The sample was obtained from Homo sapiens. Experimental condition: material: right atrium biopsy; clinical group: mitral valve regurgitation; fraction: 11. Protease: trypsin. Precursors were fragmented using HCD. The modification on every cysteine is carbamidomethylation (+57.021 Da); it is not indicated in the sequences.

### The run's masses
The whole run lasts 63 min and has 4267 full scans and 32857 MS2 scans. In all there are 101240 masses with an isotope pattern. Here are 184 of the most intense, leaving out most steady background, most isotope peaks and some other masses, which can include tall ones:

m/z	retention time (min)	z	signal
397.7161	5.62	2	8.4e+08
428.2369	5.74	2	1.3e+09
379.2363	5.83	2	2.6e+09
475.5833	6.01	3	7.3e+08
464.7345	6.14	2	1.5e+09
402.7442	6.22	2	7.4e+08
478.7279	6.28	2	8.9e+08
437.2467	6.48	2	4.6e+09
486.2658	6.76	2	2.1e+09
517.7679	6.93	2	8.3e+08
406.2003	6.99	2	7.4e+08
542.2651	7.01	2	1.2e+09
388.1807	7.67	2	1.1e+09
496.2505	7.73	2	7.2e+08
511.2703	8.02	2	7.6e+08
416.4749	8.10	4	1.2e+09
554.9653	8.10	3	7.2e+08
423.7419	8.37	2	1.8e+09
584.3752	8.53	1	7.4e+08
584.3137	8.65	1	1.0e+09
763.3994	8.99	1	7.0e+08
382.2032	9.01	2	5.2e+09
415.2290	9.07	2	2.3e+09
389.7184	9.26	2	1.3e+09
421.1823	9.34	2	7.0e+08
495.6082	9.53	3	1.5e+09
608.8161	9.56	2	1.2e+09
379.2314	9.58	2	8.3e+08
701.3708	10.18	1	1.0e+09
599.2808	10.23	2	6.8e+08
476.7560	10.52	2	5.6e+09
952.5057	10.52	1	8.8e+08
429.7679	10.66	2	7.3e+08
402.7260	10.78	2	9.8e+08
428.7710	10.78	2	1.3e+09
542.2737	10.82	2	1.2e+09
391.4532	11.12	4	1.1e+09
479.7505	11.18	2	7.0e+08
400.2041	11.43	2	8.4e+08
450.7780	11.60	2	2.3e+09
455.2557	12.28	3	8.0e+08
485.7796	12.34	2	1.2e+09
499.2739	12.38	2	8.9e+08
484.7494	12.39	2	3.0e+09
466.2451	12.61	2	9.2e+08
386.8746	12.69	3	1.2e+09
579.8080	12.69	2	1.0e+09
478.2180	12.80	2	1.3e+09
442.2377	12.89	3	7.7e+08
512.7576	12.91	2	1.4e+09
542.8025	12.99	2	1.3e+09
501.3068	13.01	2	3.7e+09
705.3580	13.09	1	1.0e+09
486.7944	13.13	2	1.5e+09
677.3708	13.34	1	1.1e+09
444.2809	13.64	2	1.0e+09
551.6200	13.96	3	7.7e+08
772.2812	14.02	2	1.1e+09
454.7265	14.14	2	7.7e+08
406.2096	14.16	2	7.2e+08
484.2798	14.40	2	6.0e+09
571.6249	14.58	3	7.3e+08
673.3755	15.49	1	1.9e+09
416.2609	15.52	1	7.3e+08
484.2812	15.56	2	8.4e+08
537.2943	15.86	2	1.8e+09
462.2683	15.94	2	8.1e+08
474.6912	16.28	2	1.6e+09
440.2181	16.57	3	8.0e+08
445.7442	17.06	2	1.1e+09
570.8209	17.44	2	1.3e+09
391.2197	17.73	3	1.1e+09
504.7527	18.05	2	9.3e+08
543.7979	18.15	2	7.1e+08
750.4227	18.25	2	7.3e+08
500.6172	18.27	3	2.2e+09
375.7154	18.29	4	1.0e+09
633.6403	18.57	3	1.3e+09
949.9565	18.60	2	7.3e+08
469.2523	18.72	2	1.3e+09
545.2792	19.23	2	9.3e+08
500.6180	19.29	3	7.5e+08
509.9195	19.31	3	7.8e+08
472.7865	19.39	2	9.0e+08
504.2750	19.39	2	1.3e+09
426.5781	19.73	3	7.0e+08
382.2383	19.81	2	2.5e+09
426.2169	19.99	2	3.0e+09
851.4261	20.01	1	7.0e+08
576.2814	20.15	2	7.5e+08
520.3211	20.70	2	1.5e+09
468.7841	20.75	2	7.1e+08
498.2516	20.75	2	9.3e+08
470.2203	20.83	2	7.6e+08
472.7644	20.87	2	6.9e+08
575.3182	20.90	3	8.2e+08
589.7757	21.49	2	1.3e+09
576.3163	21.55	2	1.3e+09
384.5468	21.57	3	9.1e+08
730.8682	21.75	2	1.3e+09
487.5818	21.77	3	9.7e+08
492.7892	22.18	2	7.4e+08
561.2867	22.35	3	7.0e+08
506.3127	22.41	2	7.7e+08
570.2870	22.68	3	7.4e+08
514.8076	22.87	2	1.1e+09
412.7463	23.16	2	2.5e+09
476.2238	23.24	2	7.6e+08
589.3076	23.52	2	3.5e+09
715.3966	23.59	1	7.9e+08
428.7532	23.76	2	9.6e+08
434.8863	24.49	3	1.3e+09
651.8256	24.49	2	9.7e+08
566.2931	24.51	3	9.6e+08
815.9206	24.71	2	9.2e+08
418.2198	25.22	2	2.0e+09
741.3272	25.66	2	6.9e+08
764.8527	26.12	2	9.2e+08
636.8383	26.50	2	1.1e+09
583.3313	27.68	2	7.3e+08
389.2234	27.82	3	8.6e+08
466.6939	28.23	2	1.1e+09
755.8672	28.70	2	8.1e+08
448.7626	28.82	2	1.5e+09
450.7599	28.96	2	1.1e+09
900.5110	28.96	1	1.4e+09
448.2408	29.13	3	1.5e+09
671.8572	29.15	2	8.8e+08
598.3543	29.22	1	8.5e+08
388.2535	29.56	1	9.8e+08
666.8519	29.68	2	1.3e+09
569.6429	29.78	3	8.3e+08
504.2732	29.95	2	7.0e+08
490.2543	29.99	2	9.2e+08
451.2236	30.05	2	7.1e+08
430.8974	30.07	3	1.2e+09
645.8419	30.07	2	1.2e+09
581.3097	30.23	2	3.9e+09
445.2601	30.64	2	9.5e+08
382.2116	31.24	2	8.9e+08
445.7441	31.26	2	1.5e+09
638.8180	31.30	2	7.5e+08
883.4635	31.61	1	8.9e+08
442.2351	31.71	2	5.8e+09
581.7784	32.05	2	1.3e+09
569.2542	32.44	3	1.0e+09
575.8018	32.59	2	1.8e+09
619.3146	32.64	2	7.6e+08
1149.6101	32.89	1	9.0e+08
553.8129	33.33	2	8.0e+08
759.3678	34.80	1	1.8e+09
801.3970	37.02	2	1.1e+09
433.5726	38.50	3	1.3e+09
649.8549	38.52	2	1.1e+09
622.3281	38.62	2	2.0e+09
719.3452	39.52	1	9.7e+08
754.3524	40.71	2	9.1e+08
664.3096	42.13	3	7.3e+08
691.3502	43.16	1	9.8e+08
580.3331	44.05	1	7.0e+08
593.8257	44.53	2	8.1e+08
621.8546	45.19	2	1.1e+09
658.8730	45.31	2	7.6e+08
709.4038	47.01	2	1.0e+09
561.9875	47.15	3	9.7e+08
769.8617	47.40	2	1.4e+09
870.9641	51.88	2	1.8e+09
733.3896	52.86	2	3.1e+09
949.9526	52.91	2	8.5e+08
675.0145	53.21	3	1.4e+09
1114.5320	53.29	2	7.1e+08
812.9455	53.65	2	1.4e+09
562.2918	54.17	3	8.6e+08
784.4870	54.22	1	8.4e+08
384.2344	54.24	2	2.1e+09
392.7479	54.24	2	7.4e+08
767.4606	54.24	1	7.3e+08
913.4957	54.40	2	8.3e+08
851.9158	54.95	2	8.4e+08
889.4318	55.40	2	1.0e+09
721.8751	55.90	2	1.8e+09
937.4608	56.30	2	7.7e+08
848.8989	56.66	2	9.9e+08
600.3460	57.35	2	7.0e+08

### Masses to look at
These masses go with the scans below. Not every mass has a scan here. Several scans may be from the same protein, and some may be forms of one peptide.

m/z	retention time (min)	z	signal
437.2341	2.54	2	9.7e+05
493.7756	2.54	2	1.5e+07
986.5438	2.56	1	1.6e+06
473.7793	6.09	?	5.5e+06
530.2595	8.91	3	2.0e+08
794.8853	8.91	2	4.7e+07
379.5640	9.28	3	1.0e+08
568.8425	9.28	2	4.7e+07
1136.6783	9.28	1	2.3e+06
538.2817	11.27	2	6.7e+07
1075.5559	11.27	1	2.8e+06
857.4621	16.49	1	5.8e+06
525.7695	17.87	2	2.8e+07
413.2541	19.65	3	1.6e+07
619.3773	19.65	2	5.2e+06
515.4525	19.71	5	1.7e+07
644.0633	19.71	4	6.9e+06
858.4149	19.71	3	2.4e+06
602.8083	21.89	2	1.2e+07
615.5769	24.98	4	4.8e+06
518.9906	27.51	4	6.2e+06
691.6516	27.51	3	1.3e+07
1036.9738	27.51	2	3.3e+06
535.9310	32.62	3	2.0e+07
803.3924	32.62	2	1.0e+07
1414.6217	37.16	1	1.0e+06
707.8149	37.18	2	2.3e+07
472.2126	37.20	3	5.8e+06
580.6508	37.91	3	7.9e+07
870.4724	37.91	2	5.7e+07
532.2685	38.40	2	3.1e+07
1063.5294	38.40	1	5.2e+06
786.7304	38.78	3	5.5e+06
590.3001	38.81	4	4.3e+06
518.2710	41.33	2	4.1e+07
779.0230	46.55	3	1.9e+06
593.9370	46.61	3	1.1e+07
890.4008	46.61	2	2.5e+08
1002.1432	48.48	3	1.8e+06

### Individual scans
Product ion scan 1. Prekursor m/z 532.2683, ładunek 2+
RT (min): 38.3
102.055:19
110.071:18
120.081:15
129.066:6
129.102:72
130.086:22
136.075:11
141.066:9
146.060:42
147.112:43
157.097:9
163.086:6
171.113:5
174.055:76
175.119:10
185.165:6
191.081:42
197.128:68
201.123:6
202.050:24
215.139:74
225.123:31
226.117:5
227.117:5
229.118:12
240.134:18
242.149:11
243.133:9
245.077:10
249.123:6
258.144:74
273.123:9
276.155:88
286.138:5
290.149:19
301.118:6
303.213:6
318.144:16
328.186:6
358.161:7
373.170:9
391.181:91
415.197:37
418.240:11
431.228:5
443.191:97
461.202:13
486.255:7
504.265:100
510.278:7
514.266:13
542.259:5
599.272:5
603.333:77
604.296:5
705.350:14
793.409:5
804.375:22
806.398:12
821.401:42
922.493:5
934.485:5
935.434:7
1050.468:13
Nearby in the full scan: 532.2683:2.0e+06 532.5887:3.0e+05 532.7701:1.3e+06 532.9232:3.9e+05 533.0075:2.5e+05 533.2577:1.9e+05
Ions assigned: a(1) at 102.055, y(1)-18 at 129.102, y(1)-17 at 130.086, y(1) at 147.112, internal-ID-28 at 201.123, a(2) at 215.139, b(2)-18 at 225.123, internal-ID at 229.118, b(2) at 243.133, internal-DE at 245.077, y(2)-18 at 258.144, y(2) at 276.155, internal-W[+31.9898]V-28 at 290.149, internal-W[+31.9898]V at 318.144, internal-VID at 328.186, internal-IDE at 358.161, y(3)-18 at 373.170, y(3) at 391.181, internal-LW[+31.9898]V at 431.228, b(3)-18 at 443.191, b(3) at 461.202, y(4)-18 at 486.255, y(4) at 504.265, b(4)-18 at 542.259, y(5) at 603.333, y(6)-17 at 804.375, y(6) at 821.401, y(7) at 934.485
Peptide: ELW[+31.9898]VIDEK 90%
From: Electron transfer flavoprotein-ubiquinone oxidoreductase, mitochondrial (ETFDH, Q16134)

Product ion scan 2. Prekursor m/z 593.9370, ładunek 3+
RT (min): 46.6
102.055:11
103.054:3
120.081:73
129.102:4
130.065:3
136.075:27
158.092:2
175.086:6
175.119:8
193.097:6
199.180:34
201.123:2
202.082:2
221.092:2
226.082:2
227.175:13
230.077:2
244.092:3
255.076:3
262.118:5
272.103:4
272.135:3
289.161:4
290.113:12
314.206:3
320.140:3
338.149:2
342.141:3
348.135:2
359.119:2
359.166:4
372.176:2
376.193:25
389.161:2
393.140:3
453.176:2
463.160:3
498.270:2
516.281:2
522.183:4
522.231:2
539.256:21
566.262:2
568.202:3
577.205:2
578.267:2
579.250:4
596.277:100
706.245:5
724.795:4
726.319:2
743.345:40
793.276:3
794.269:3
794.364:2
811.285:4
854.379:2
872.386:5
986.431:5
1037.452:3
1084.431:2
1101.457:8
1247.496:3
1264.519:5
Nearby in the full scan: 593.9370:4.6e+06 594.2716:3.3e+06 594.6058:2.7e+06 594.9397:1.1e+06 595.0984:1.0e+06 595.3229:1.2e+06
Ions assigned: Imm-E at 102.055, Imm-F at 120.081, Imm-Y at 136.075, y(1)-17 at 158.092, y(1) at 175.119, internal-GY-28 at 193.097, a(2) at 199.180, internal-IS at 201.123, internal-SN at 202.082, internal-GY at 221.092, internal-NE-18 at 226.082, b(2) at 227.175, internal-DN at 230.077, internal-NE at 244.092, internal-SW[+15.9949]-28 at 262.118, internal-SW[+15.9949]-18 at 272.103, y(2)-17 at 272.135, y(2) at 289.161, internal-SW[+15.9949] at 290.113, b(3) at 314.206, internal-DNE at 359.119, y(3)-17 at 359.166, y(6)(2+) at 372.176, y(3) at 376.193, internal-YDN at 393.140, internal-SW[+15.9949]Y at 453.176, b(4)-18 at 498.270, b(4) at 516.281, internal-YDNE at 522.183, y(4)-17 at 522.231, y(4) at 539.256, internal-ISW[+15.9949]Y at 566.262, internal-SW[+15.9949]YD at 568.202, y(5)-18 at 578.267, y(5)-17 at 579.250, y(5) at 596.277, y(11)-18(2+) at 724.795, y(6)-17 at 726.319, y(6) at 743.345, b(6) at 794.364, y(7)-18 at 854.379, y(7) at 872.386, y(8) at 986.431, b(8) at 1037.452, y(9)-17 at 1084.431, y(9) at 1101.457, y(10)-17 at 1247.496, y(10) at 1264.519
Peptide: LISW[+15.9949]YDNEFGYSNR 90%
From: Glyceraldehyde-3-phosphate dehydrogenase (GAPDH, P04406)

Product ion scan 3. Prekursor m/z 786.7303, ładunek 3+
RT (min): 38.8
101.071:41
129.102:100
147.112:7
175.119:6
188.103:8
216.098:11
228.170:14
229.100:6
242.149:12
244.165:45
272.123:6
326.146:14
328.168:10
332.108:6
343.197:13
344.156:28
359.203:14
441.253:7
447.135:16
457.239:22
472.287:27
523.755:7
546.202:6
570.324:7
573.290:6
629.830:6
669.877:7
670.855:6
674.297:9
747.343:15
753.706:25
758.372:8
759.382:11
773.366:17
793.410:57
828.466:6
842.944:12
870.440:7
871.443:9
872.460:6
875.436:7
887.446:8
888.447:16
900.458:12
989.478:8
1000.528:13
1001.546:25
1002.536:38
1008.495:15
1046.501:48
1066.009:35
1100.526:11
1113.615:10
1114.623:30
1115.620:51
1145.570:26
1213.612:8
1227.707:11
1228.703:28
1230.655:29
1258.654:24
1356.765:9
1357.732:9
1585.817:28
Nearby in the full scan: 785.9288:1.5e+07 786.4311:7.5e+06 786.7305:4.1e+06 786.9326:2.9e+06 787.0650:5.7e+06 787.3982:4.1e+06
Ions assigned: y(1) at 175.119, b(2) at 228.170, internal-VPM at 328.168, internal-DSE at 332.108, b(3) at 343.197, y(3) at 359.203, internal-PMVL at 441.253, internal-DSED at 447.135, y(4) at 472.287, y(9)(2+) at 523.755, y(10)(2+) at 573.290, y(11)(2+) at 629.830, y(12)-17(2+) at 670.855, b(6) at 674.297, y(6) at 747.343, y(20)(3+) at 753.706, b(7) at 773.366, y(14)(2+) at 793.410, y(15)(2+) at 842.944, y(7) at 875.436, y(16)(2+) at 900.458, y(8) at 989.478, y(18)(2+) at 1008.495, y(9) at 1046.501, y(19)(2+) at 1066.009, b(10) at 1100.526, y(10) at 1145.570, b(11) at 1213.612, y(11) at 1258.654, y(12) at 1357.732, y(14) at 1585.817
Peptide: VKDSEDVPMVLVGNKCDLPSR 99%
From: GTPase KRas (KRAS, P01116)
Probable second peptide in the scan: NTQIIIQEESGIPK (2+, m/z 785.43): y(1) at 147.112, b(2) at 216.098, y(2) at 244.165, b(3) at 344.156, b(4) at 457.239, b(5) at 570.324, y(7) at 759.382, y(8) at 887.446, y(9) at 1000.528, y(10) at 1113.615

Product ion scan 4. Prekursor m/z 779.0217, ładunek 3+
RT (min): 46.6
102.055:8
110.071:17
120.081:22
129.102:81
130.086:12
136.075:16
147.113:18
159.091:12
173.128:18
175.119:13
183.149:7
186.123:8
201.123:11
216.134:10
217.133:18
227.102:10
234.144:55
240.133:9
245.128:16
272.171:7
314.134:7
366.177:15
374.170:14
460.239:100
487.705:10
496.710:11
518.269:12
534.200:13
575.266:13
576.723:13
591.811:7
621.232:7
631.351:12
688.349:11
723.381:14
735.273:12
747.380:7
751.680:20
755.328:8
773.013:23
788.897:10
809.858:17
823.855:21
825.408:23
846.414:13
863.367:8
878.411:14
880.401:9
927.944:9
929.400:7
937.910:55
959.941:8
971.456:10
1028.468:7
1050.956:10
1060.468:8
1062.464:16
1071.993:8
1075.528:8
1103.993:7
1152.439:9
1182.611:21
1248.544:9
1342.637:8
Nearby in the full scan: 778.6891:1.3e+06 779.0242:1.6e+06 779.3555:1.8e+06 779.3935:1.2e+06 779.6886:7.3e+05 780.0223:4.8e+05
Ions assigned: Imm-E at 102.055, Imm-F at 120.081, Imm-Y at 136.075, y(1) at 175.119, y(5) at 518.269, y(6) at 631.351, y(13)(2+) at 747.380, precursor-18(3+) at 773.013, y(15)-64(2+) at 846.414, y(15)(2+) at 878.411, y(16)-64(2+) at 927.944, y(16)(2+) at 959.941, y(19)-64(2+) at 1071.993, y(19)(2+) at 1103.993
Peptide: QSNSYDM[+15.9949]FMRGEEILSGAQR 85%; alternatively QSNSYDMFM[+15.9949]RGEEILSGAQR 5%
Positional isomers that this scan does not fully resolve.
From: Aspartate--tRNA ligase, cytoplasmic (DARS1, P14868)

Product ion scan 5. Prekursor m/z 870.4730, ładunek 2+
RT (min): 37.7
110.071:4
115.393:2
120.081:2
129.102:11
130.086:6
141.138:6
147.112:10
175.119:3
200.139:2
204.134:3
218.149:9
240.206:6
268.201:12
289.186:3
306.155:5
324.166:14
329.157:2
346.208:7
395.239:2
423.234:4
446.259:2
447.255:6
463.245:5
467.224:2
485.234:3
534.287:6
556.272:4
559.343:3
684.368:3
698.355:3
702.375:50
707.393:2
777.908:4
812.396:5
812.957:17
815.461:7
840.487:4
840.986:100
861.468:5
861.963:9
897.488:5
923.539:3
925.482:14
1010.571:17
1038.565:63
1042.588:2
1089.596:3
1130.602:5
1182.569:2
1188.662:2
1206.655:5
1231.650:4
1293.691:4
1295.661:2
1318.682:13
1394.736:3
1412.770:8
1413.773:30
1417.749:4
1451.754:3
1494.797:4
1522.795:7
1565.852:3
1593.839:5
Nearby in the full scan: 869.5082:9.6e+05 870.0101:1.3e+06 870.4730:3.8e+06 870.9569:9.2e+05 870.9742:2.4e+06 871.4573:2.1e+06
Ions assigned: y(1)-18 at 129.102, y(1)-17 at 130.086, y(1) at 147.112, y(2)-18 at 200.139, y(2) at 218.149, y(3) at 289.186, b(3) at 329.157, y(4) at 346.208, y(5) at 447.255, b(9)(2+) at 463.245, internal-PASTGA at 485.234, y(6) at 534.287, y(8)-18 at 684.368, b(7) at 698.355, y(8) at 702.375, b(8) at 812.396, y(17)(2+) at 812.957, y(9) at 815.461, precursor-18(2+) at 861.468, precursor-17(2+) at 861.963, a(9) at 897.488, b(9) at 925.482, a(10) at 1010.571, b(10) at 1038.565, y(11) at 1042.588, b(12) at 1206.655, b(13) at 1293.691, b(14) at 1394.736, b(15) at 1451.754, a(16) at 1494.797, b(16) at 1522.795, b(17) at 1593.839
Peptide: DGRGALQNIIPASTGAAK 99%
From: Glyceraldehyde-3-phosphate dehydrogenase (GAPDH, P04406)
Probable second peptide in the scan: VSHVSTGGGASLELLEGK (2+, m/z 870.96): y(2) at 204.134, b(3) at 324.166, b(4) at 423.234, y(4) at 446.259, y(5) at 559.343, y(12) at 1130.602, b(13) at 1182.569, y(13) at 1231.650, b(14) at 1295.661, y(14) at 1318.682, y(15) at 1417.749

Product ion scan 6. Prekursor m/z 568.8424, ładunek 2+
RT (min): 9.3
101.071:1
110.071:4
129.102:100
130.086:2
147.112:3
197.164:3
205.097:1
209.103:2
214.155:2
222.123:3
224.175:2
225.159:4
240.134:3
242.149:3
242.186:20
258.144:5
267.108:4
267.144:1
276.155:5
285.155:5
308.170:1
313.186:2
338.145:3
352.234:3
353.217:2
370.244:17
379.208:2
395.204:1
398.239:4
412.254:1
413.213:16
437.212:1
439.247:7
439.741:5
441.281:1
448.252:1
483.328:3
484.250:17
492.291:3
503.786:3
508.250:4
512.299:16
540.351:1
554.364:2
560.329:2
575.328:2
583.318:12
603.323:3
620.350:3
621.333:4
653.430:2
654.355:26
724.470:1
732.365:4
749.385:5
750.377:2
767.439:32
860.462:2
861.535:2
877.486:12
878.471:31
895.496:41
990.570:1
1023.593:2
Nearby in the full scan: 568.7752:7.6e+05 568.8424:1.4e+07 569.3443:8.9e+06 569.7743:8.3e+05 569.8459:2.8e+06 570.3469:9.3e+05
Ions assigned: Imm-Q at 101.071, Imm-H at 110.071, y(1)-18 at 129.102, y(1)-17 at 130.086, y(1) at 147.112, internal-AH at 209.103, internal-QL-28 at 214.155, b(2)-18 at 224.175, b(2)-17 at 225.159, internal-QL at 242.149, b(2) at 242.186, y(2)-18 at 258.144, internal-HE at 267.108, y(2) at 276.155, internal-VAH at 308.170, internal-QLA at 313.186, internal-AHE at 338.145, b(3)-18 at 352.234, b(3)-17 at 353.217, b(3) at 370.244, internal-AVAH at 379.208, y(3)-18 at 395.204, internal-QLAV at 412.254, y(3) at 413.213, internal-VAHE at 437.212, y(8)-18(2+) at 439.247, y(8)-17(2+) at 439.741, internal-KQLA at 441.281, y(8)(2+) at 448.252, b(4) at 483.328, y(4) at 484.250, y(9)-17(2+) at 503.786, y(9)(2+) at 512.299, b(5) at 554.364, precursor-17(2+) at 560.329, y(5) at 583.318, b(6) at 653.430, y(6) at 654.355, b(7) at 724.470, y(7) at 767.439, b(8) at 861.535, y(8)-18 at 877.486, y(8)-17 at 878.471, y(8) at 895.496, b(9) at 990.570, y(9) at 1023.593
Peptide: LKQLAVAHEK 99%
From: Electron transfer flavoprotein-ubiquinone oxidoreductase, mitochondrial (ETFDH, Q16134)

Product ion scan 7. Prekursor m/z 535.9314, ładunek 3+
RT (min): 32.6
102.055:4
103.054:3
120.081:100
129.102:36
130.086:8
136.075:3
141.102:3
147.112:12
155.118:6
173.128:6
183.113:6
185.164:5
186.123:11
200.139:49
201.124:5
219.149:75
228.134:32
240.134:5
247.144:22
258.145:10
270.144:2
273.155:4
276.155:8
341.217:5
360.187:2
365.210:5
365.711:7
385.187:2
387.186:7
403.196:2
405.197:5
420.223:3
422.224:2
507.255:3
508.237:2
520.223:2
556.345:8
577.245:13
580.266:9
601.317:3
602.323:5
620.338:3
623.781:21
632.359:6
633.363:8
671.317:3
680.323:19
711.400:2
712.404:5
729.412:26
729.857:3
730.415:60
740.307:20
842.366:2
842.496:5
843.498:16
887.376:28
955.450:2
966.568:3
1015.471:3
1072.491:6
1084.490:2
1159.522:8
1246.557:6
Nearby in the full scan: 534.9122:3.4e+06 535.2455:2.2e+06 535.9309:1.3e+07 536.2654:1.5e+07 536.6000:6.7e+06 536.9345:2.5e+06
Ions assigned: Imm-E at 102.055, Imm-F at 120.081, y(1)-18 at 129.102, y(1)-17 at 130.086, Imm-Y at 136.075, y(1) at 147.112, internal-LS-28 at 173.128, internal-LS-18 at 183.113, internal-GK at 186.123, internal-LS at 201.124, a(2) at 219.149, b(2) at 247.144, y(2)-18 at 258.145, internal-SGK at 273.155, y(2) at 276.155, internal-SSGK at 360.187, y(3)-18 at 387.186, y(3) at 405.197, internal-SGKF at 420.223, y(8)(2+) at 508.237, y(4) at 520.223, y(5) at 577.245, y(10)(2+) at 580.266, y(11)(2+) at 623.781, y(12)-18(2+) at 671.317, y(12)(2+) at 680.323, y(13)(2+) at 729.857, y(6) at 740.307, y(7) at 887.376, y(8) at 1015.471, y(9) at 1072.491, y(10) at 1159.522, y(11) at 1246.557
Peptide: FVLSSGKFYGDEEK 99%
From: Calreticulin (CALR, P27797)

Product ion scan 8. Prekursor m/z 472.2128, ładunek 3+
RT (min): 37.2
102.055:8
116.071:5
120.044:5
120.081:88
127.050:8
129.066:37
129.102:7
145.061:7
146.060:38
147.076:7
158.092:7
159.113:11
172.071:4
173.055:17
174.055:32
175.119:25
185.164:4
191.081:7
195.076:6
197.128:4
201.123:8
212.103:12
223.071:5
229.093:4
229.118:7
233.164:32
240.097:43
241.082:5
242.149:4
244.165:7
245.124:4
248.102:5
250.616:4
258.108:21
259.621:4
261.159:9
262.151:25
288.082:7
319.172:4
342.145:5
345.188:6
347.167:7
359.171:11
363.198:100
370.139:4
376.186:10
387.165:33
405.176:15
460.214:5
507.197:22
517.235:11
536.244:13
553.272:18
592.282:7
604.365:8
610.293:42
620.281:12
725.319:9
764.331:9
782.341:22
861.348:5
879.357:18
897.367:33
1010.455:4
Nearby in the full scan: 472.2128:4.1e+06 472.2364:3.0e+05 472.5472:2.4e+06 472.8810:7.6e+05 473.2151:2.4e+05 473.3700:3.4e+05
Ions assigned: a(1) at 102.055, Imm-F at 120.081, internal-DG-28 at 145.061, y(1)-17 at 158.092, internal-DG at 173.055, y(1) at 175.119, internal-LD-28 at 201.123, internal-LD at 229.118, internal-FL-28 at 233.164, b(2)-18 at 240.097, b(2)-17 at 241.082, y(2)-17 at 245.124, internal-GW[+3.9949] at 248.102, b(2) at 258.108, internal-FL at 261.159, y(2) at 262.151, internal-DGD at 288.082, y(3)-18 at 345.188, y(3) at 363.198, internal-FLD at 376.186, b(3)-18 at 387.165, b(3) at 405.176, y(4)-17 at 536.244, y(4) at 553.272, y(5)-18 at 592.282, y(5) at 610.293, y(6) at 725.319, y(7)-18 at 764.331, y(7) at 782.341, y(8)-18 at 879.357, y(8) at 897.367, y(9) at 1010.455
Peptide: EQFLDGDGW[+3.9949]TSR 90%
From: Calreticulin (CALR, P27797)

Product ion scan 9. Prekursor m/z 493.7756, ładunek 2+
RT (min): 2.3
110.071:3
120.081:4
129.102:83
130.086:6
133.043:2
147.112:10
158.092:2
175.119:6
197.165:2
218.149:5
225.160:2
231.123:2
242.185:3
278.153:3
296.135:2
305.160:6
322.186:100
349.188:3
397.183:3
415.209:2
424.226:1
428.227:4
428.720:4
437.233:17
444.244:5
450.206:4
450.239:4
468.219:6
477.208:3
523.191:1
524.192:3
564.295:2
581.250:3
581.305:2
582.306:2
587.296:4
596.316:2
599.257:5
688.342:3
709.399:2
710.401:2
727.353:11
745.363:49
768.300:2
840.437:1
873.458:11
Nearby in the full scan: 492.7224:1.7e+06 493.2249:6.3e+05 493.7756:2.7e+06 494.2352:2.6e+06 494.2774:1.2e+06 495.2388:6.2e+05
Ions assigned: Imm-H at 110.071, y(1)-18 at 129.102, y(1)-17 at 130.086, y(1) at 147.112, b(2)-17 at 225.160, b(2) at 242.185, y(2) at 278.153, internal-GTH at 296.135, y(3) at 349.188, internal-GTHT at 397.183, internal-KGTH at 424.226, y(8)-18(2+) at 428.227, y(8)-17(2+) at 428.720, y(8)(2+) at 437.233, y(4) at 450.239, y(5) at 587.296, y(6) at 688.342, b(7) at 709.399, y(7)-18 at 727.353, y(7) at 745.363, b(8) at 840.437, y(8) at 873.458
Peptide: IKGTHTAMK 99%
From: Electron transfer flavoprotein-ubiquinone oxidoreductase, mitochondrial (ETFDH, Q16134)

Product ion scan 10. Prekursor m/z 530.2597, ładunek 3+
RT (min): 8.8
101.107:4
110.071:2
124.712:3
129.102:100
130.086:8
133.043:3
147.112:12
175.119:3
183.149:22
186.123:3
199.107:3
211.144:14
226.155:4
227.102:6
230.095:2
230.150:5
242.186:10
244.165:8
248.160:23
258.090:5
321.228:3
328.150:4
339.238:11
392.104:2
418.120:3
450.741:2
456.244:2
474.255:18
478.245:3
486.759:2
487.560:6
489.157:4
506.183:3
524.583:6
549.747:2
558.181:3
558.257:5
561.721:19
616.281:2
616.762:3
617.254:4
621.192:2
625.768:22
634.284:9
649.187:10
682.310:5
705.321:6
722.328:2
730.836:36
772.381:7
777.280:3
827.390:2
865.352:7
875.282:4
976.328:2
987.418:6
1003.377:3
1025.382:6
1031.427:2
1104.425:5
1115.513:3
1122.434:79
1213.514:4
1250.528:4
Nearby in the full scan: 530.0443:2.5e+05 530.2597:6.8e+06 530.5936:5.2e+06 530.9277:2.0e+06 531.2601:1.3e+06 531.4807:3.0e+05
Ions assigned: a(1) at 101.107, y(1)-18 at 129.102, y(1)-17 at 130.086, Imm-C(cam) at 133.043, y(1) at 147.112, internal-PL-28 at 183.149, internal-PE-28 at 199.107, internal-PL at 211.144, b(2) at 226.155, internal-PE at 227.102, internal-PC-28 at 230.095, y(2)-18 at 230.150, internal-LK at 242.186, y(2) at 248.160, internal-PC at 258.090, b(3)-18 at 321.228, internal-PET at 328.150, b(3) at 339.238, internal-CCA at 392.104, internal-PCC at 418.120, y(4)-18 at 456.244, y(4) at 474.255, b(8)(2+) at 478.245, y(12)(3+) at 487.560, internal-PCCA at 489.157, precursor-17(3+) at 524.583, b(9)-17(2+) at 549.747, b(9)(2+) at 558.257, y(9)(2+) at 561.721, y(10)-18(2+) at 616.762, y(5)-17 at 617.254, y(10)(2+) at 625.768, y(5) at 634.284, internal-PCCAC at 649.187, y(11)(2+) at 682.310, y(6) at 705.321, y(12)-17(2+) at 722.328, y(12)(2+) at 730.836, y(7) at 865.352, y(8) at 1025.382, y(9)-18 at 1104.425, b(9) at 1115.513, y(9) at 1122.434, y(10) at 1250.528
Peptide: KPLKPCCACPETK 99%
From: Cytochrome c oxidase copper chaperone (COX17, Q14061)

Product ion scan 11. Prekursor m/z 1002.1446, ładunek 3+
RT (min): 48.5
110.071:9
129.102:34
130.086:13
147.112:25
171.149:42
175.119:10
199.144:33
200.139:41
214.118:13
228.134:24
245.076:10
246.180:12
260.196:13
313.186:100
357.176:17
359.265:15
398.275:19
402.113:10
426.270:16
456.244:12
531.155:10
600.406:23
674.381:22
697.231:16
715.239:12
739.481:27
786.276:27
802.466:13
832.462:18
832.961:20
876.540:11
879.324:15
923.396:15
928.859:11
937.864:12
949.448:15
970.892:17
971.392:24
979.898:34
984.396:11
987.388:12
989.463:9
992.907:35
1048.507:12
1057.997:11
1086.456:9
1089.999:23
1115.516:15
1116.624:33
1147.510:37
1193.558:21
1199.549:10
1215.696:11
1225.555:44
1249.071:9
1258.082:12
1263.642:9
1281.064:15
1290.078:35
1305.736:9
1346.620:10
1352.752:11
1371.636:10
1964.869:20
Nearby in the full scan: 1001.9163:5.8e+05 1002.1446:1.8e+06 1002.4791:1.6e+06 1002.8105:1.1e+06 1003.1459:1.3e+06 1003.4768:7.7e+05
Ions assigned: Imm-H at 110.071, y(1)-18 at 129.102, y(1)-17 at 130.086, y(1) at 147.112, a(2) at 171.149, b(2) at 199.144, internal-NI-28 at 200.139, internal-VN at 214.118, internal-NI at 228.134, y(2) at 260.196, b(3) at 313.186, internal-NIE at 357.176, y(3) at 359.265, a(4) at 398.275, b(4) at 426.270, internal-VNIE at 456.244, y(5) at 600.406, y(7) at 802.466, b(18)-17(2+) at 979.898, y(17)(2+) at 989.463, y(19)-64(2+) at 1057.997, y(19)(2+) at 1089.999, y(20)-64(2+) at 1115.516, y(10) at 1116.624, y(20)(2+) at 1147.510, y(22)-64(2+) at 1193.558, y(11) at 1215.696, y(22)(2+) at 1225.555, y(23)-64(2+) at 1258.082, y(23)-18(2+) at 1281.064, y(23)(2+) at 1290.078, y(24)(2+) at 1346.620, y(12) at 1352.752
Peptide: VVNIEGVDSNM[+15.9949]CCGTHVSNLSDLQVIK 99%
From: Alanyl-tRNA editing protein Aarsd1 (AARSD1, Q9BTE6)

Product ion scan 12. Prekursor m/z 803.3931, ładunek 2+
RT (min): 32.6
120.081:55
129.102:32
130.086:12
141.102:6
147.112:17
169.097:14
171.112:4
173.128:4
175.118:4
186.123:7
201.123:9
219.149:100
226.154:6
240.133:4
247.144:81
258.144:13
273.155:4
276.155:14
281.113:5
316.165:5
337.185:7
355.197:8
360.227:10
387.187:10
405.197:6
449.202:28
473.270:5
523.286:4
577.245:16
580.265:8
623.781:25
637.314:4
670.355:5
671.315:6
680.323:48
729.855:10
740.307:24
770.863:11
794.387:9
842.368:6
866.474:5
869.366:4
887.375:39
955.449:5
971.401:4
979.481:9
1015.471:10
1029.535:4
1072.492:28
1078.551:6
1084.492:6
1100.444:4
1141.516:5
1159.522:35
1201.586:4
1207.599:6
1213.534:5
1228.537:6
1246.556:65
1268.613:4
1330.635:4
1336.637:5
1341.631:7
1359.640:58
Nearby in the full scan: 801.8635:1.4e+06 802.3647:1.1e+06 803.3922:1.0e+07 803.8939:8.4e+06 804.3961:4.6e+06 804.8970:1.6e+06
The same neutral mass as scan 7, at another charge and at about the same time. Shared peaks include that scan's y(8), y(9), y(10), y(10)(2+), y(11), y(11)(2+), y(12)(2+) and y(13)(2+).
Ions assigned: Imm-F at 120.081, y(1)-18 at 129.102, y(1)-17 at 130.086, y(1) at 147.112, internal-LS-28 at 173.128, internal-GK at 186.123, internal-LS at 201.123, a(2) at 219.149, b(2) at 247.144, y(2)-18 at 258.144, internal-SGK at 273.155, y(2) at 276.155, b(3) at 360.227, y(3)-18 at 387.187, y(3) at 405.197, y(5) at 577.245, y(10)(2+) at 580.265, y(11)(2+) at 623.781, y(12)-18(2+) at 671.315, y(12)(2+) at 680.323, y(13)(2+) at 729.855, y(6) at 740.307, precursor-18(2+) at 794.387, b(8) at 866.474, y(7)-18 at 869.366, y(7) at 887.375, y(8) at 1015.471, b(9) at 1029.535, y(9) at 1072.492, y(10)-18 at 1141.516, y(10) at 1159.522, b(11) at 1201.586, y(11)-18 at 1228.537, y(11) at 1246.556, b(12) at 1330.635, y(12)-18 at 1341.631, y(12) at 1359.640
Peptide: FVLSSGKFYGDEEK 99%
From: Calreticulin (CALR, P27797)

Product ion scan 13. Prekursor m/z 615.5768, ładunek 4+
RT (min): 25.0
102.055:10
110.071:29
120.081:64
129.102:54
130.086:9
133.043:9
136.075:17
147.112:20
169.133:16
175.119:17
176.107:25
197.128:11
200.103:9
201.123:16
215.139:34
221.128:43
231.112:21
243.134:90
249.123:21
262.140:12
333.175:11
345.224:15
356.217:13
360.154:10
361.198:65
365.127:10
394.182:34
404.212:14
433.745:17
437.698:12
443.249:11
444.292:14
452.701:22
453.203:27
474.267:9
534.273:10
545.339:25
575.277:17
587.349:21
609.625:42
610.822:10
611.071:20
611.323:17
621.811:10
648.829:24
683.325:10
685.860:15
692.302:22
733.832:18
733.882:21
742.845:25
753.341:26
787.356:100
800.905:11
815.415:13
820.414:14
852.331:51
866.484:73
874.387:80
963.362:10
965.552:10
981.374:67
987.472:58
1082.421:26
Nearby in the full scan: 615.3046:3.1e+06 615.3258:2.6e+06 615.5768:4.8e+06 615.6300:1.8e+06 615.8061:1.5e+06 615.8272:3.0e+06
Ions assigned: nothing assigned
Peptide: no peptide assigned
Several fragments fit a peptide of similar m/z: LEISPDSSPER (2+, m/z 615.30): y(1) at 175.119, b(2) at 243.134, b(3) at 356.217, b(4) at 443.249, y(5) at 575.277, y(7) at 787.356, y(8) at 874.387, y(9) at 987.472

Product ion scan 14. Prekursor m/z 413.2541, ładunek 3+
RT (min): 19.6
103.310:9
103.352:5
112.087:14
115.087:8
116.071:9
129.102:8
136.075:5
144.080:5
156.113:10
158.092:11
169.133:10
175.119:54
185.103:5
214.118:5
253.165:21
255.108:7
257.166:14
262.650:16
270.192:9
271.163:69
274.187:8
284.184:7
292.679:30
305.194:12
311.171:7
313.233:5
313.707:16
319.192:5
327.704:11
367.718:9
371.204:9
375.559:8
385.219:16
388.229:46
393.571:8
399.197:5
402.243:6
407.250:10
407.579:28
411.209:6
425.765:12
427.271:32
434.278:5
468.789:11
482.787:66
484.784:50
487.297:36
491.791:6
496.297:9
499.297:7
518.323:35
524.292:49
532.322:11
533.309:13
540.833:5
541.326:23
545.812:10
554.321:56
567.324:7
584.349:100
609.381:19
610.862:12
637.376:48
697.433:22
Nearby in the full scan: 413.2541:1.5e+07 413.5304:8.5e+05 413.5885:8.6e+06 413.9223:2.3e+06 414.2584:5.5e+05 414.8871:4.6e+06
Ions assigned: Imm-R-17 at 112.087, y(1)-17 at 158.092, y(1) at 175.119, internal-VN at 214.118, b(2)-17 at 253.165, b(4)-17(2+) at 262.650, b(2) at 270.192, b(4)(2+) at 271.163, y(2) at 274.187, y(5)(2+) at 292.679, internal-PVN at 311.171, b(5)-17(2+) at 319.192, b(5)(2+) at 327.704, b(6)-17(2+) at 367.718, y(3)-17 at 371.204, y(9)(3+) at 375.559, b(3) at 385.219, y(3) at 388.229, precursor-18(3+) at 407.250, precursor-17(3+) at 407.579, b(7)(2+) at 425.765, y(7)(2+) at 427.271, b(8)(2+) at 482.787, y(8)(2+) at 484.784, y(4) at 487.297, b(4)-17 at 524.292, b(9)(2+) at 532.322, y(9)-17(2+) at 554.321, y(5)-17 at 567.324, y(5) at 584.349, b(5)-17 at 637.376, y(6) at 697.433
Peptide: IRDRLPVNVR 99%
From: Alanyl-tRNA editing protein Aarsd1 (AARSD1, Q9BTE6)

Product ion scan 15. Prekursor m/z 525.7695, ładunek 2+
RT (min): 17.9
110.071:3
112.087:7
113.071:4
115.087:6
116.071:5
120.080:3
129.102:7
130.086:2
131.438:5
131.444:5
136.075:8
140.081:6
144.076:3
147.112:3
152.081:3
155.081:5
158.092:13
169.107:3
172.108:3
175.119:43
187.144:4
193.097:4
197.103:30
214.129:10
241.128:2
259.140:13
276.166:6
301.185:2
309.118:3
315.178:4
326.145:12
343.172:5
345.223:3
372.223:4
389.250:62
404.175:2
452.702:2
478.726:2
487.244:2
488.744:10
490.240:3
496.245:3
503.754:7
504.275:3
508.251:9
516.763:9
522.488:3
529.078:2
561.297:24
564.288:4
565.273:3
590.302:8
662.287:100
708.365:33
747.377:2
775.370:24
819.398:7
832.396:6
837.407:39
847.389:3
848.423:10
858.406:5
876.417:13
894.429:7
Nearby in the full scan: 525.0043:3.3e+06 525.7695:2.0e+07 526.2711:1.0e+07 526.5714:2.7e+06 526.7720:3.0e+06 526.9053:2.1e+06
Ions assigned: Imm-R-17 at 112.087, Imm-F at 120.080, y(1)-17 at 158.092, y(1) at 175.119, b(2)-17 at 197.103, b(2) at 214.129, y(2)-17 at 259.140, y(2) at 276.166, a(3) at 315.178, b(3)-17 at 326.145, b(3) at 343.172, y(3)-17 at 372.223, y(3) at 389.250, y(8)-17(2+) at 488.744, b(4) at 490.240, y(4) at 504.275, precursor-18(2+) at 516.763, y(5) at 561.297, b(6) at 662.287, y(6) at 708.365, a(7) at 747.377, b(7) at 775.370, y(7)-18 at 819.398, y(7) at 837.407, a(8) at 848.423, b(8)-18 at 858.406, b(8) at 876.417
Peptide: GREFGN[+0.9840]LTR 99%
From: Cytochrome b-c1 complex subunit 8 (UQCRQ, O14949)

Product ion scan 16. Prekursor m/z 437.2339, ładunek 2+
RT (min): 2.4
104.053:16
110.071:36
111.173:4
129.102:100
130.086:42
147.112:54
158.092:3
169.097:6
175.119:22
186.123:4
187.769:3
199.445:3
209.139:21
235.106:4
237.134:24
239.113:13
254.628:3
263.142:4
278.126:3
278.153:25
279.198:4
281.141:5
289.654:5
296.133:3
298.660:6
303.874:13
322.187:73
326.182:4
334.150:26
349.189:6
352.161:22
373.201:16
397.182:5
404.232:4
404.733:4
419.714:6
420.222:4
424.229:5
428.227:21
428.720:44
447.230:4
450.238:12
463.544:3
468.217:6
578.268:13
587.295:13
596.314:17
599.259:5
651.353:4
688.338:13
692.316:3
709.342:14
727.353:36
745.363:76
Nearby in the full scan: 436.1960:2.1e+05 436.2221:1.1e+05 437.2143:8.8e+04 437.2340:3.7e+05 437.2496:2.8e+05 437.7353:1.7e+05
Against scan 9, this peptide measures about 113.08 Da lighter. The two peak together, so the shorter may have broken off the longer in the ion source. Shared peaks include scan 9's y(1), y(2), y(3), y(4), y(5), y(6) and y(7). Moved by the same mass: that scan's b(7) to 596.314 (b(6) here), b(8) to 727.353 (b(7) here).
Ions assigned: Imm-M at 104.053, Imm-H at 110.071, y(1)-18 at 129.102, y(1)-17 at 130.086, y(1) at 147.112, b(2)-17 at 169.097, b(2) at 186.123, internal-TH at 239.113, b(5)-17(2+) at 254.628, b(5)(2+) at 263.142, internal-GTH-18 at 278.126, y(2) at 278.153, b(6)-18(2+) at 289.654, internal-GTH at 296.133, b(6)(2+) at 298.660, y(3) at 349.189, internal-GTHT at 397.182, b(4) at 424.229, precursor-18(2+) at 428.227, precursor-17(2+) at 428.720, y(4) at 450.238, y(5) at 587.295, b(6) at 596.314, y(6) at 688.338, b(7)-18 at 709.342, b(7) at 727.353, y(7) at 745.363
Peptide: KGTHTAMK 99%
From: Electron transfer flavoprotein-ubiquinone oxidoreductase, mitochondrial (ETFDH, Q16134)

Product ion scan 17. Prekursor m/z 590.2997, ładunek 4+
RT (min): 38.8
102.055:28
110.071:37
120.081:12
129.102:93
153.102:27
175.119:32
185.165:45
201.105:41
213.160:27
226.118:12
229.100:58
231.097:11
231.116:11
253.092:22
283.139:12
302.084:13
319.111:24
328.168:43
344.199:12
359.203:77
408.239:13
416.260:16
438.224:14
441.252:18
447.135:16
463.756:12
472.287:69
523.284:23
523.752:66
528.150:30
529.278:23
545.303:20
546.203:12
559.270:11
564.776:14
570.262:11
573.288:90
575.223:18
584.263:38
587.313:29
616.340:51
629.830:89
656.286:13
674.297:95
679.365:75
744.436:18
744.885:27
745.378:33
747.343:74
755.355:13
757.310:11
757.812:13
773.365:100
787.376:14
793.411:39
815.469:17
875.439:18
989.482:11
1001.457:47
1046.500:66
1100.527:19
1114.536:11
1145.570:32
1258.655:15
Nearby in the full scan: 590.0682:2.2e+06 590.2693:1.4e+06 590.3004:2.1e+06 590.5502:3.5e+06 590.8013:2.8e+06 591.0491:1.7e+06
Same neutral mass as scan 3, in a different charge state and at about the same time. Recurring here: that scan's y(8), y(9), y(9)(2+), y(10), y(10)(2+), y(11), y(11)(2+) and y(14)(2+).
Ions assigned: Imm-E at 102.055, y(1) at 175.119, internal-VL-28 at 185.165, internal-PM-28 at 201.105, internal-VL at 213.160, internal-PM at 229.100, internal-MV at 231.116, internal-VPM at 328.168, internal-MVL at 344.199, y(3) at 359.203, y(7)(2+) at 438.224, internal-PMVL at 441.252, internal-DSED at 447.135, y(4) at 472.287, y(9)(2+) at 523.752, y(14)(3+) at 529.278, b(5) at 559.270, y(10)-17(2+) at 564.776, y(10)(2+) at 573.288, y(5) at 587.313, y(11)(2+) at 629.830, b(6)-18 at 656.286, b(6) at 674.297, y(12)(2+) at 679.365, y(13)(2+) at 744.885, y(6) at 747.343, b(7)-18 at 755.355, b(7) at 773.365, y(14)(2+) at 793.411, y(7) at 875.439, y(8) at 989.482, b(9) at 1001.457, y(9) at 1046.500, b(10) at 1100.527, y(10) at 1145.570, y(11) at 1258.655
Peptide: VKDSEDVPMVLVGNKCDLPSR 98%
From: GTPase KRas (KRAS, P01116)

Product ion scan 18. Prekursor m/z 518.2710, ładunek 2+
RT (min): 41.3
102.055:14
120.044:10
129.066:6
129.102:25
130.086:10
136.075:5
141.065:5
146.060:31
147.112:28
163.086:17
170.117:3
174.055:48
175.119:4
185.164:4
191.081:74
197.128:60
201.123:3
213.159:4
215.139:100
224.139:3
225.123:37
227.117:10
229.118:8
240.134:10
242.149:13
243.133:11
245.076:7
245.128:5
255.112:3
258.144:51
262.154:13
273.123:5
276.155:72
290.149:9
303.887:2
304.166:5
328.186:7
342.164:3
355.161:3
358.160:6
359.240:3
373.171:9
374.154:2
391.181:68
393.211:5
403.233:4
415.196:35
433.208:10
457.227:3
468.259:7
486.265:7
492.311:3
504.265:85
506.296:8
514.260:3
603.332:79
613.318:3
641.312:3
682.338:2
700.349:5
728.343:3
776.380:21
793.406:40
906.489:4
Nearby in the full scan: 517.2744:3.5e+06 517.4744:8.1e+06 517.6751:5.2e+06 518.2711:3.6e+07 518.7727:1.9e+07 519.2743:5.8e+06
Against scan 1, this peptide measures about 27.99 Da lighter. Recurring here: that scan's b(2), y(1), y(2), y(3), y(4) and y(5). Shifted by that mass: that scan's b(3) to 433.208, y(6) to 793.406, y(7) to 906.489.
Ions assigned: a(1) at 102.055, y(1)-18 at 129.102, y(1)-17 at 130.086, y(1) at 147.112, internal-VI-28 at 185.164, internal-ID-28 at 201.123, internal-VI at 213.159, a(2) at 215.139, b(2)-18 at 225.123, internal-ID at 229.118, b(2) at 243.133, internal-DE at 245.076, y(2)-18 at 258.144, internal-W[+3.9949]V-28 at 262.154, y(2) at 276.155, internal-W[+3.9949]V at 290.149, internal-LW[+3.9949] at 304.166, internal-VID at 328.186, internal-IDE at 358.160, y(3)-18 at 373.171, y(3)-17 at 374.154, y(3) at 391.181, internal-LW[+3.9949]V at 403.233, b(3)-18 at 415.196, b(3) at 433.208, internal-VIDE at 457.227, y(4) at 504.265, b(4)-18 at 514.260, y(5) at 603.332, y(6)-17 at 776.380, y(6) at 793.406, y(7) at 906.489
Peptide: ELW[+3.9949]VIDEK 90%
From: Electron transfer flavoprotein-ubiquinone oxidoreductase, mitochondrial (ETFDH, Q16134)

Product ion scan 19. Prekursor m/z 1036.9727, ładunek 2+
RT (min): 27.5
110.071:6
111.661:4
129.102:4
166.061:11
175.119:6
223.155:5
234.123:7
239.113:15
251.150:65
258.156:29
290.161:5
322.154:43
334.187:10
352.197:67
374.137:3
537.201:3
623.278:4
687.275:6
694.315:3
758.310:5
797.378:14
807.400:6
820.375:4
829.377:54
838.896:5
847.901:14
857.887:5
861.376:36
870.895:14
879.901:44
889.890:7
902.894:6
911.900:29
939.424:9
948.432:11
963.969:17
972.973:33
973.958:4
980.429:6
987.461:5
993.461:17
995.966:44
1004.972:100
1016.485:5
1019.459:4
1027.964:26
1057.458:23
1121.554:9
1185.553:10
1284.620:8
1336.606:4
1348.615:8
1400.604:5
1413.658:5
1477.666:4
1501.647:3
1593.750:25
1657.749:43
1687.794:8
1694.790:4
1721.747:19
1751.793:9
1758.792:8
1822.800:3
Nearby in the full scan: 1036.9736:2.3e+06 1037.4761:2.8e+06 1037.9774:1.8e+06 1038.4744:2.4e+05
Ions assigned: Imm-H at 110.071, y(1) at 175.119, a(2) at 223.155, b(2) at 251.150, y(2)-64 at 258.156, y(2) at 322.154, b(3)-18 at 334.187, b(3) at 352.197, internal-PM[+15.9949]E at 374.137, internal-PM[+15.9949]EY at 537.201, y(5)-64 at 623.278, y(5) at 687.275, y(6)-64 at 694.315, y(6) at 758.310, y(7)-64 at 807.400, y(14)-64(2+) at 829.377, y(14)(2+) at 861.376, y(15)-64(2+) at 879.901, y(15)-18(2+) at 902.894, y(15)(2+) at 911.900, y(16)-64(2+) at 948.432, y(16)(2+) at 980.429, y(9)-64 at 993.461, precursor-64(2+) at 1004.972, b(8) at 1016.485, precursor-18(2+) at 1027.964, y(9) at 1057.458, y(10)-64 at 1121.554, y(10) at 1185.553, y(11)-64 at 1284.620, y(11) at 1348.615, y(12)-64 at 1413.658, y(12) at 1477.666, y(14)-64 at 1657.749, b(15)-64 at 1687.794, y(14) at 1721.747, b(15) at 1751.793, y(15)-64 at 1758.792, y(15) at 1822.800
Peptide: IHTPM[+15.9949]EYKGELASYDM[+15.9949]R 99%
From: Isocitrate dehydrogenase [NAD] subunit beta, mitochondrial (IDH3B, O43837)

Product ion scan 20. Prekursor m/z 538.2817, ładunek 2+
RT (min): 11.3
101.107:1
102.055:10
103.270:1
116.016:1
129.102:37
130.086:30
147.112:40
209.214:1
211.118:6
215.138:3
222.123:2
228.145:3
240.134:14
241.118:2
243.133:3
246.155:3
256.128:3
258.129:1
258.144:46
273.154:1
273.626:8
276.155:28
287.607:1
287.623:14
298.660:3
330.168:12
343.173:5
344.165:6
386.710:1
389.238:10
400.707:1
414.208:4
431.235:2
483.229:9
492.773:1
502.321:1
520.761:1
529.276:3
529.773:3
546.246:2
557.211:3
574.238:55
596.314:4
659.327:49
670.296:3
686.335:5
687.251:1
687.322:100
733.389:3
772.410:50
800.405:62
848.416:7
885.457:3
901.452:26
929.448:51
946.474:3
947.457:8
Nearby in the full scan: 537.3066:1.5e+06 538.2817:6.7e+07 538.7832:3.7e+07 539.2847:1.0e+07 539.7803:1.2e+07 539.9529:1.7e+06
Ions assigned: Imm-K at 101.107, Imm-E at 102.055, y(1)-18 at 129.102, y(1)-17 at 130.086, y(1) at 147.112, b(2)-17 at 211.118, internal-IE-28 at 215.138, b(2) at 228.145, internal-IE at 243.133, y(2)-18 at 258.144, y(2) at 276.155, b(5)(2+) at 287.623, b(3) at 343.173, b(6)(2+) at 344.165, y(3) at 389.238, b(7)(2+) at 400.707, b(4) at 414.208, y(4) at 502.321, precursor-18(2+) at 529.276, precursor-18(2+) 13C at 529.773, a(5) at 546.246, b(5)-17 at 557.211, b(5) at 574.238, a(6) at 659.327, b(6)-17 at 670.296, b(6) at 687.322, y(6) at 733.389, a(7) at 772.410, b(7) at 800.405, y(7) at 848.416, a(8) at 901.452, b(8) at 929.448
Peptide: ARDACIIEK 99%
From: Cytochrome c oxidase copper chaperone (COX17, Q14061)

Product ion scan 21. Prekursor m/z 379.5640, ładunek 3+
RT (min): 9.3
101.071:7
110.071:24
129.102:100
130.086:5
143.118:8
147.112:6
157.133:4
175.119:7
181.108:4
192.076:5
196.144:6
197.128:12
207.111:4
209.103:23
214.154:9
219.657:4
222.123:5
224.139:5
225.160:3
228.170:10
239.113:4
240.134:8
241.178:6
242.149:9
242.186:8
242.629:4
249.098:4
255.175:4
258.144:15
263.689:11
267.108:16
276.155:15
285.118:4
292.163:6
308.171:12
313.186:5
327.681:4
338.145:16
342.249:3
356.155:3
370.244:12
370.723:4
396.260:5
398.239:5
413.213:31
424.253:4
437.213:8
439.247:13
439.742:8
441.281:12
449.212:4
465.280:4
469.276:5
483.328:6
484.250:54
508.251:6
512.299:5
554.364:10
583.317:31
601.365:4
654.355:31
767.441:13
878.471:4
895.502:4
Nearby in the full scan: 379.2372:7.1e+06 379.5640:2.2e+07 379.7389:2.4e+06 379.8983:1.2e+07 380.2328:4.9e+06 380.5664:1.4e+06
Same neutral mass as scan 6, at another charge and at about the same time. Recurring here: scan 6's y(2), y(3), y(4), y(5), y(6), y(7), y(8) and y(9)(2+).
Ions assigned: Imm-Q at 101.071, Imm-H at 110.071, y(1)-18 at 129.102, y(1)-17 at 130.086, y(1) at 147.112, internal-AH-28 at 181.108, y(3)(2+) at 207.111, internal-AH at 209.103, internal-QL-28 at 214.154, b(2)-17 at 225.160, internal-HE-28 at 239.113, internal-QL at 242.149, b(2) at 242.186, y(4)(2+) at 242.629, internal-HE-18 at 249.098, y(2)-18 at 258.144, internal-HE at 267.108, y(2) at 276.155, y(5)(2+) at 292.163, internal-VAH at 308.171, internal-QLA at 313.186, y(6)(2+) at 327.681, internal-AHE at 338.145, a(3) at 342.249, b(3) at 370.244, y(3) at 413.213, internal-VAHE at 437.213, y(8)-18(2+) at 439.247, y(8)-17(2+) at 439.742, internal-KQLA at 441.281, b(4) at 483.328, y(4) at 484.250, y(9)(2+) at 512.299, b(5) at 554.364, y(5) at 583.317, y(6) at 654.355, y(7) at 767.441, y(8)-17 at 878.471, y(8) at 895.502
Peptide: LKQLAVAHEK 99%
From: Electron transfer flavoprotein-ubiquinone oxidoreductase, mitochondrial (ETFDH, Q16134)

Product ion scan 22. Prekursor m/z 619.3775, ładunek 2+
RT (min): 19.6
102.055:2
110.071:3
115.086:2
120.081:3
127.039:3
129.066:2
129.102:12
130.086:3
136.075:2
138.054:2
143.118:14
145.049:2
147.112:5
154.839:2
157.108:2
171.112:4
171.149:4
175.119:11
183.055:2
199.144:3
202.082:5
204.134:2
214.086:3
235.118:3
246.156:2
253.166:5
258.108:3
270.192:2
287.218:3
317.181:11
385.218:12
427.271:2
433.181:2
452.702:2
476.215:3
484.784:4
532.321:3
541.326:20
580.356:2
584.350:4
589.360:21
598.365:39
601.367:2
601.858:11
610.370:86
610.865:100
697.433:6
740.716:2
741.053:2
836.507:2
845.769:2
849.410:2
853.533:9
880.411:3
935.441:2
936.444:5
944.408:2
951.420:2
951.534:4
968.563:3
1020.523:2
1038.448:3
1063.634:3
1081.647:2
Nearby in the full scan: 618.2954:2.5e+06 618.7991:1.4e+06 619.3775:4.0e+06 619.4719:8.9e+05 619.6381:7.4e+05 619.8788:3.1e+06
Same neutral mass as scan 14, in a different charge state and at about the same time. The peaks in common include scan 14's b(2), b(3), b(9)(2+), y(1), y(5), y(6), y(7)(2+) and y(8)(2+).
Ions assigned: y(1)-18 at 157.108, y(1) at 175.119, b(2)-17 at 253.166, b(2) at 270.192, b(3) at 385.218, y(7)(2+) at 427.271, y(8)(2+) at 484.784, b(9)(2+) at 532.321, y(5) at 584.350, precursor-18(2+) at 610.370, precursor-17(2+) at 610.865, y(6) at 697.433, y(7)-17 at 836.507, y(7) at 853.533, y(8)-17 at 951.534, y(8) at 968.563, b(9) at 1063.634
Peptide: IRDRLPVNVR 99%
From: Alanyl-tRNA editing protein Aarsd1 (AARSD1, Q9BTE6)

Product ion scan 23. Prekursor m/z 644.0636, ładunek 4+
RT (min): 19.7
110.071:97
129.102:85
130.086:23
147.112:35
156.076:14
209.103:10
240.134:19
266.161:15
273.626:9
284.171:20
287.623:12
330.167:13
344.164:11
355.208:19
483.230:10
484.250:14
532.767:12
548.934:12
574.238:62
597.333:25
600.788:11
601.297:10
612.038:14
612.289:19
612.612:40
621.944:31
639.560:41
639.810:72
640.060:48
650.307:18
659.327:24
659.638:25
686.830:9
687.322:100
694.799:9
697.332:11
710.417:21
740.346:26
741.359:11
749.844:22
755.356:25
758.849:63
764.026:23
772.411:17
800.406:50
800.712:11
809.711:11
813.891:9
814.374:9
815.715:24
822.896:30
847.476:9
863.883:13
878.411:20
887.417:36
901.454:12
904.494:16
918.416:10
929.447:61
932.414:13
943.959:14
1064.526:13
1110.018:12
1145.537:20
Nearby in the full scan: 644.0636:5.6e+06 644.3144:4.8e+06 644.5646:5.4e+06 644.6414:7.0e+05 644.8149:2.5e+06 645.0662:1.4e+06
Compared with scan 20, this peptide measures about 1497.68 Da heavier. Recurring here: that scan's b(5), b(5)(2+), b(6), b(6)(2+), b(7), b(8) and y(1).
Ions assigned: Imm-H at 110.071, y(1)-18 at 129.102, y(1)-17 at 130.086, y(1) at 147.112, internal-AH at 209.103, y(2)-18 at 266.161, y(2) at 284.171, b(5)(2+) at 287.623, b(6)(2+) at 344.164, y(3) at 355.208, y(4) at 484.250, y(9)(2+) at 532.767, y(14)(3+) at 548.934, b(5) at 574.238, y(5) at 597.333, y(10)(2+) at 601.297, b(16)(3+) at 621.944, precursor-18(4+) at 639.560, precursor-17(4+) at 639.810, precursor-17(4+) 13C at 640.060, a(6) at 659.327, b(17)(3+) at 659.638, b(12)(2+) at 686.830, b(6) at 687.322, b(18)(3+) at 697.332, y(6) at 710.417, b(19)(3+) at 740.346, y(13)-18(2+) at 749.844, b(13)(2+) at 755.356, y(13)(2+) at 758.849, b(20)(3+) at 764.026, a(7) at 772.411, b(7) at 800.406, b(21)(3+) at 809.711, y(14)-18(2+) at 813.891, y(14)(2+) at 822.896, y(7) at 847.476, b(15)(2+) at 863.883, y(15)-18(2+) at 878.411, y(15)(2+) at 887.417, a(8) at 901.454, y(8) at 904.494, b(8) at 929.447, b(16)(2+) at 932.414, y(16)(2+) at 943.959, y(9) at 1064.526, b(19)(2+) at 1110.018, b(20)(2+) at 1145.537
Peptide: ARDACIIEKGEEHCGHLIEAHK 99%
From: Cytochrome c oxidase copper chaperone (COX17, Q14061)

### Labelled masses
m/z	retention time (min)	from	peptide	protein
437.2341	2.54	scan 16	KGTHTAMK	ETFDH
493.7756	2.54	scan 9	IKGTHTAMK	ETFDH
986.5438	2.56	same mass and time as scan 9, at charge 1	IKGTHTAMK	ETFDH
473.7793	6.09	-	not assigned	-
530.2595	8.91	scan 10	KPLKPCCACPETK	COX17
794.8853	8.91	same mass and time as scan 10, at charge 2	KPLKPCCACPETK	COX17
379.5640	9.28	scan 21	LKQLAVAHEK	ETFDH
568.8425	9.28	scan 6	LKQLAVAHEK	ETFDH
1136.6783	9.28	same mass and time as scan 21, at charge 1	LKQLAVAHEK	ETFDH
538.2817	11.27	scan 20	ARDACIIEK	COX17
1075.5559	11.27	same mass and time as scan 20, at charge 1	ARDACIIEK	COX17
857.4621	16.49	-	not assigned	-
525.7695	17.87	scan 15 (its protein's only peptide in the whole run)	GREFGN[+0.9840]LTR	UQCRQ (rests on one peptide)
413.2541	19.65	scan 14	IRDRLPVNVR	AARSD1
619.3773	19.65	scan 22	IRDRLPVNVR	AARSD1
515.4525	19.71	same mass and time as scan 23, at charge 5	ARDACIIEKGEEHCGHLIEAHK	COX17
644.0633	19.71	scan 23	ARDACIIEKGEEHCGHLIEAHK	COX17
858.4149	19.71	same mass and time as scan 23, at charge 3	ARDACIIEKGEEHCGHLIEAHK	COX17
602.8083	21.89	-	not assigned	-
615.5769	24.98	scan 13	not assigned	-
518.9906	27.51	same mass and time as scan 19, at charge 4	IHTPM[+15.9949]EYKGELASYDM[+15.9949]R	IDH3B
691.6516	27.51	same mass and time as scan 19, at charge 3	IHTPM[+15.9949]EYKGELASYDM[+15.9949]R	IDH3B
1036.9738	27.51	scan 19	IHTPM[+15.9949]EYKGELASYDM[+15.9949]R	IDH3B
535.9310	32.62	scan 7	FVLSSGKFYGDEEK	CALR
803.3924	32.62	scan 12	FVLSSGKFYGDEEK	CALR
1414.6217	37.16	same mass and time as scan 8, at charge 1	EQFLDGDGW[+3.9949]TSR	CALR
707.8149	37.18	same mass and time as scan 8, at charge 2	EQFLDGDGW[+3.9949]TSR	CALR
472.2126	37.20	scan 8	EQFLDGDGW[+3.9949]TSR	CALR
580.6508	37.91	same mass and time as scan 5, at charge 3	DGRGALQNIIPASTGAAK	GAPDH
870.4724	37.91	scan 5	DGRGALQNIIPASTGAAK	GAPDH
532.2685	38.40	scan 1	ELW[+31.9898]VIDEK	ETFDH
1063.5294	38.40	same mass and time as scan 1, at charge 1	ELW[+31.9898]VIDEK	ETFDH
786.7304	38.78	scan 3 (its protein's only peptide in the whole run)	VKDSEDVPMVLVGNKCDLPSR	KRAS (rests on one peptide)
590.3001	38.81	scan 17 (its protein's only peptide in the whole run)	VKDSEDVPMVLVGNKCDLPSR	KRAS (rests on one peptide)
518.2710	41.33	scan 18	ELW[+3.9949]VIDEK	ETFDH
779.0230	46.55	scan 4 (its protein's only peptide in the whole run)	QSNSYDM[+15.9949]FMRGEEILSGAQR (site uncertain)	DARS1 (rests on one peptide)
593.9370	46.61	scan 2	LISW[+15.9949]YDNEFGYSNR	GAPDH
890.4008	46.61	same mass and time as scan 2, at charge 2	LISW[+15.9949]YDNEFGYSNR	GAPDH
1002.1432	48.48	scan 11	VVNIEGVDSNM[+15.9949]CCGTHVSNLSDLQVIK	AARSD1

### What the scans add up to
- Scans 1, 6, 9, 16, 18 and 21: 4 peptides of Electron transfer flavoprotein-ubiquinone oxidoreductase, mitochondrial (ETFDH, Q16134). These scans cover residues 87-96, 277-284 and 397-405 of its 617 residues.
- Scans 2 and 5: 2 peptides of Glyceraldehyde-3-phosphate dehydrogenase (GAPDH, P04406). These scans cover residues 198-215 and 310-323 of its 335 residues.
- Scans 7, 8 and 12: 2 peptides of Calreticulin (CALR, P27797). These scans cover residues 25-36 and 49-62 of its 417 residues.
- Scans 10, 20 and 23: 3 peptides of Cytochrome c oxidase copper chaperone (COX17, Q14061). These scans cover residues 18-30 and 32-53 of its 63 residues.
- Scans 11, 14 and 22: 2 peptides of Alanyl-tRNA editing protein Aarsd1 (AARSD1, Q9BTE6). These scans cover residues 162-171 and 198-224 of its 412 residues.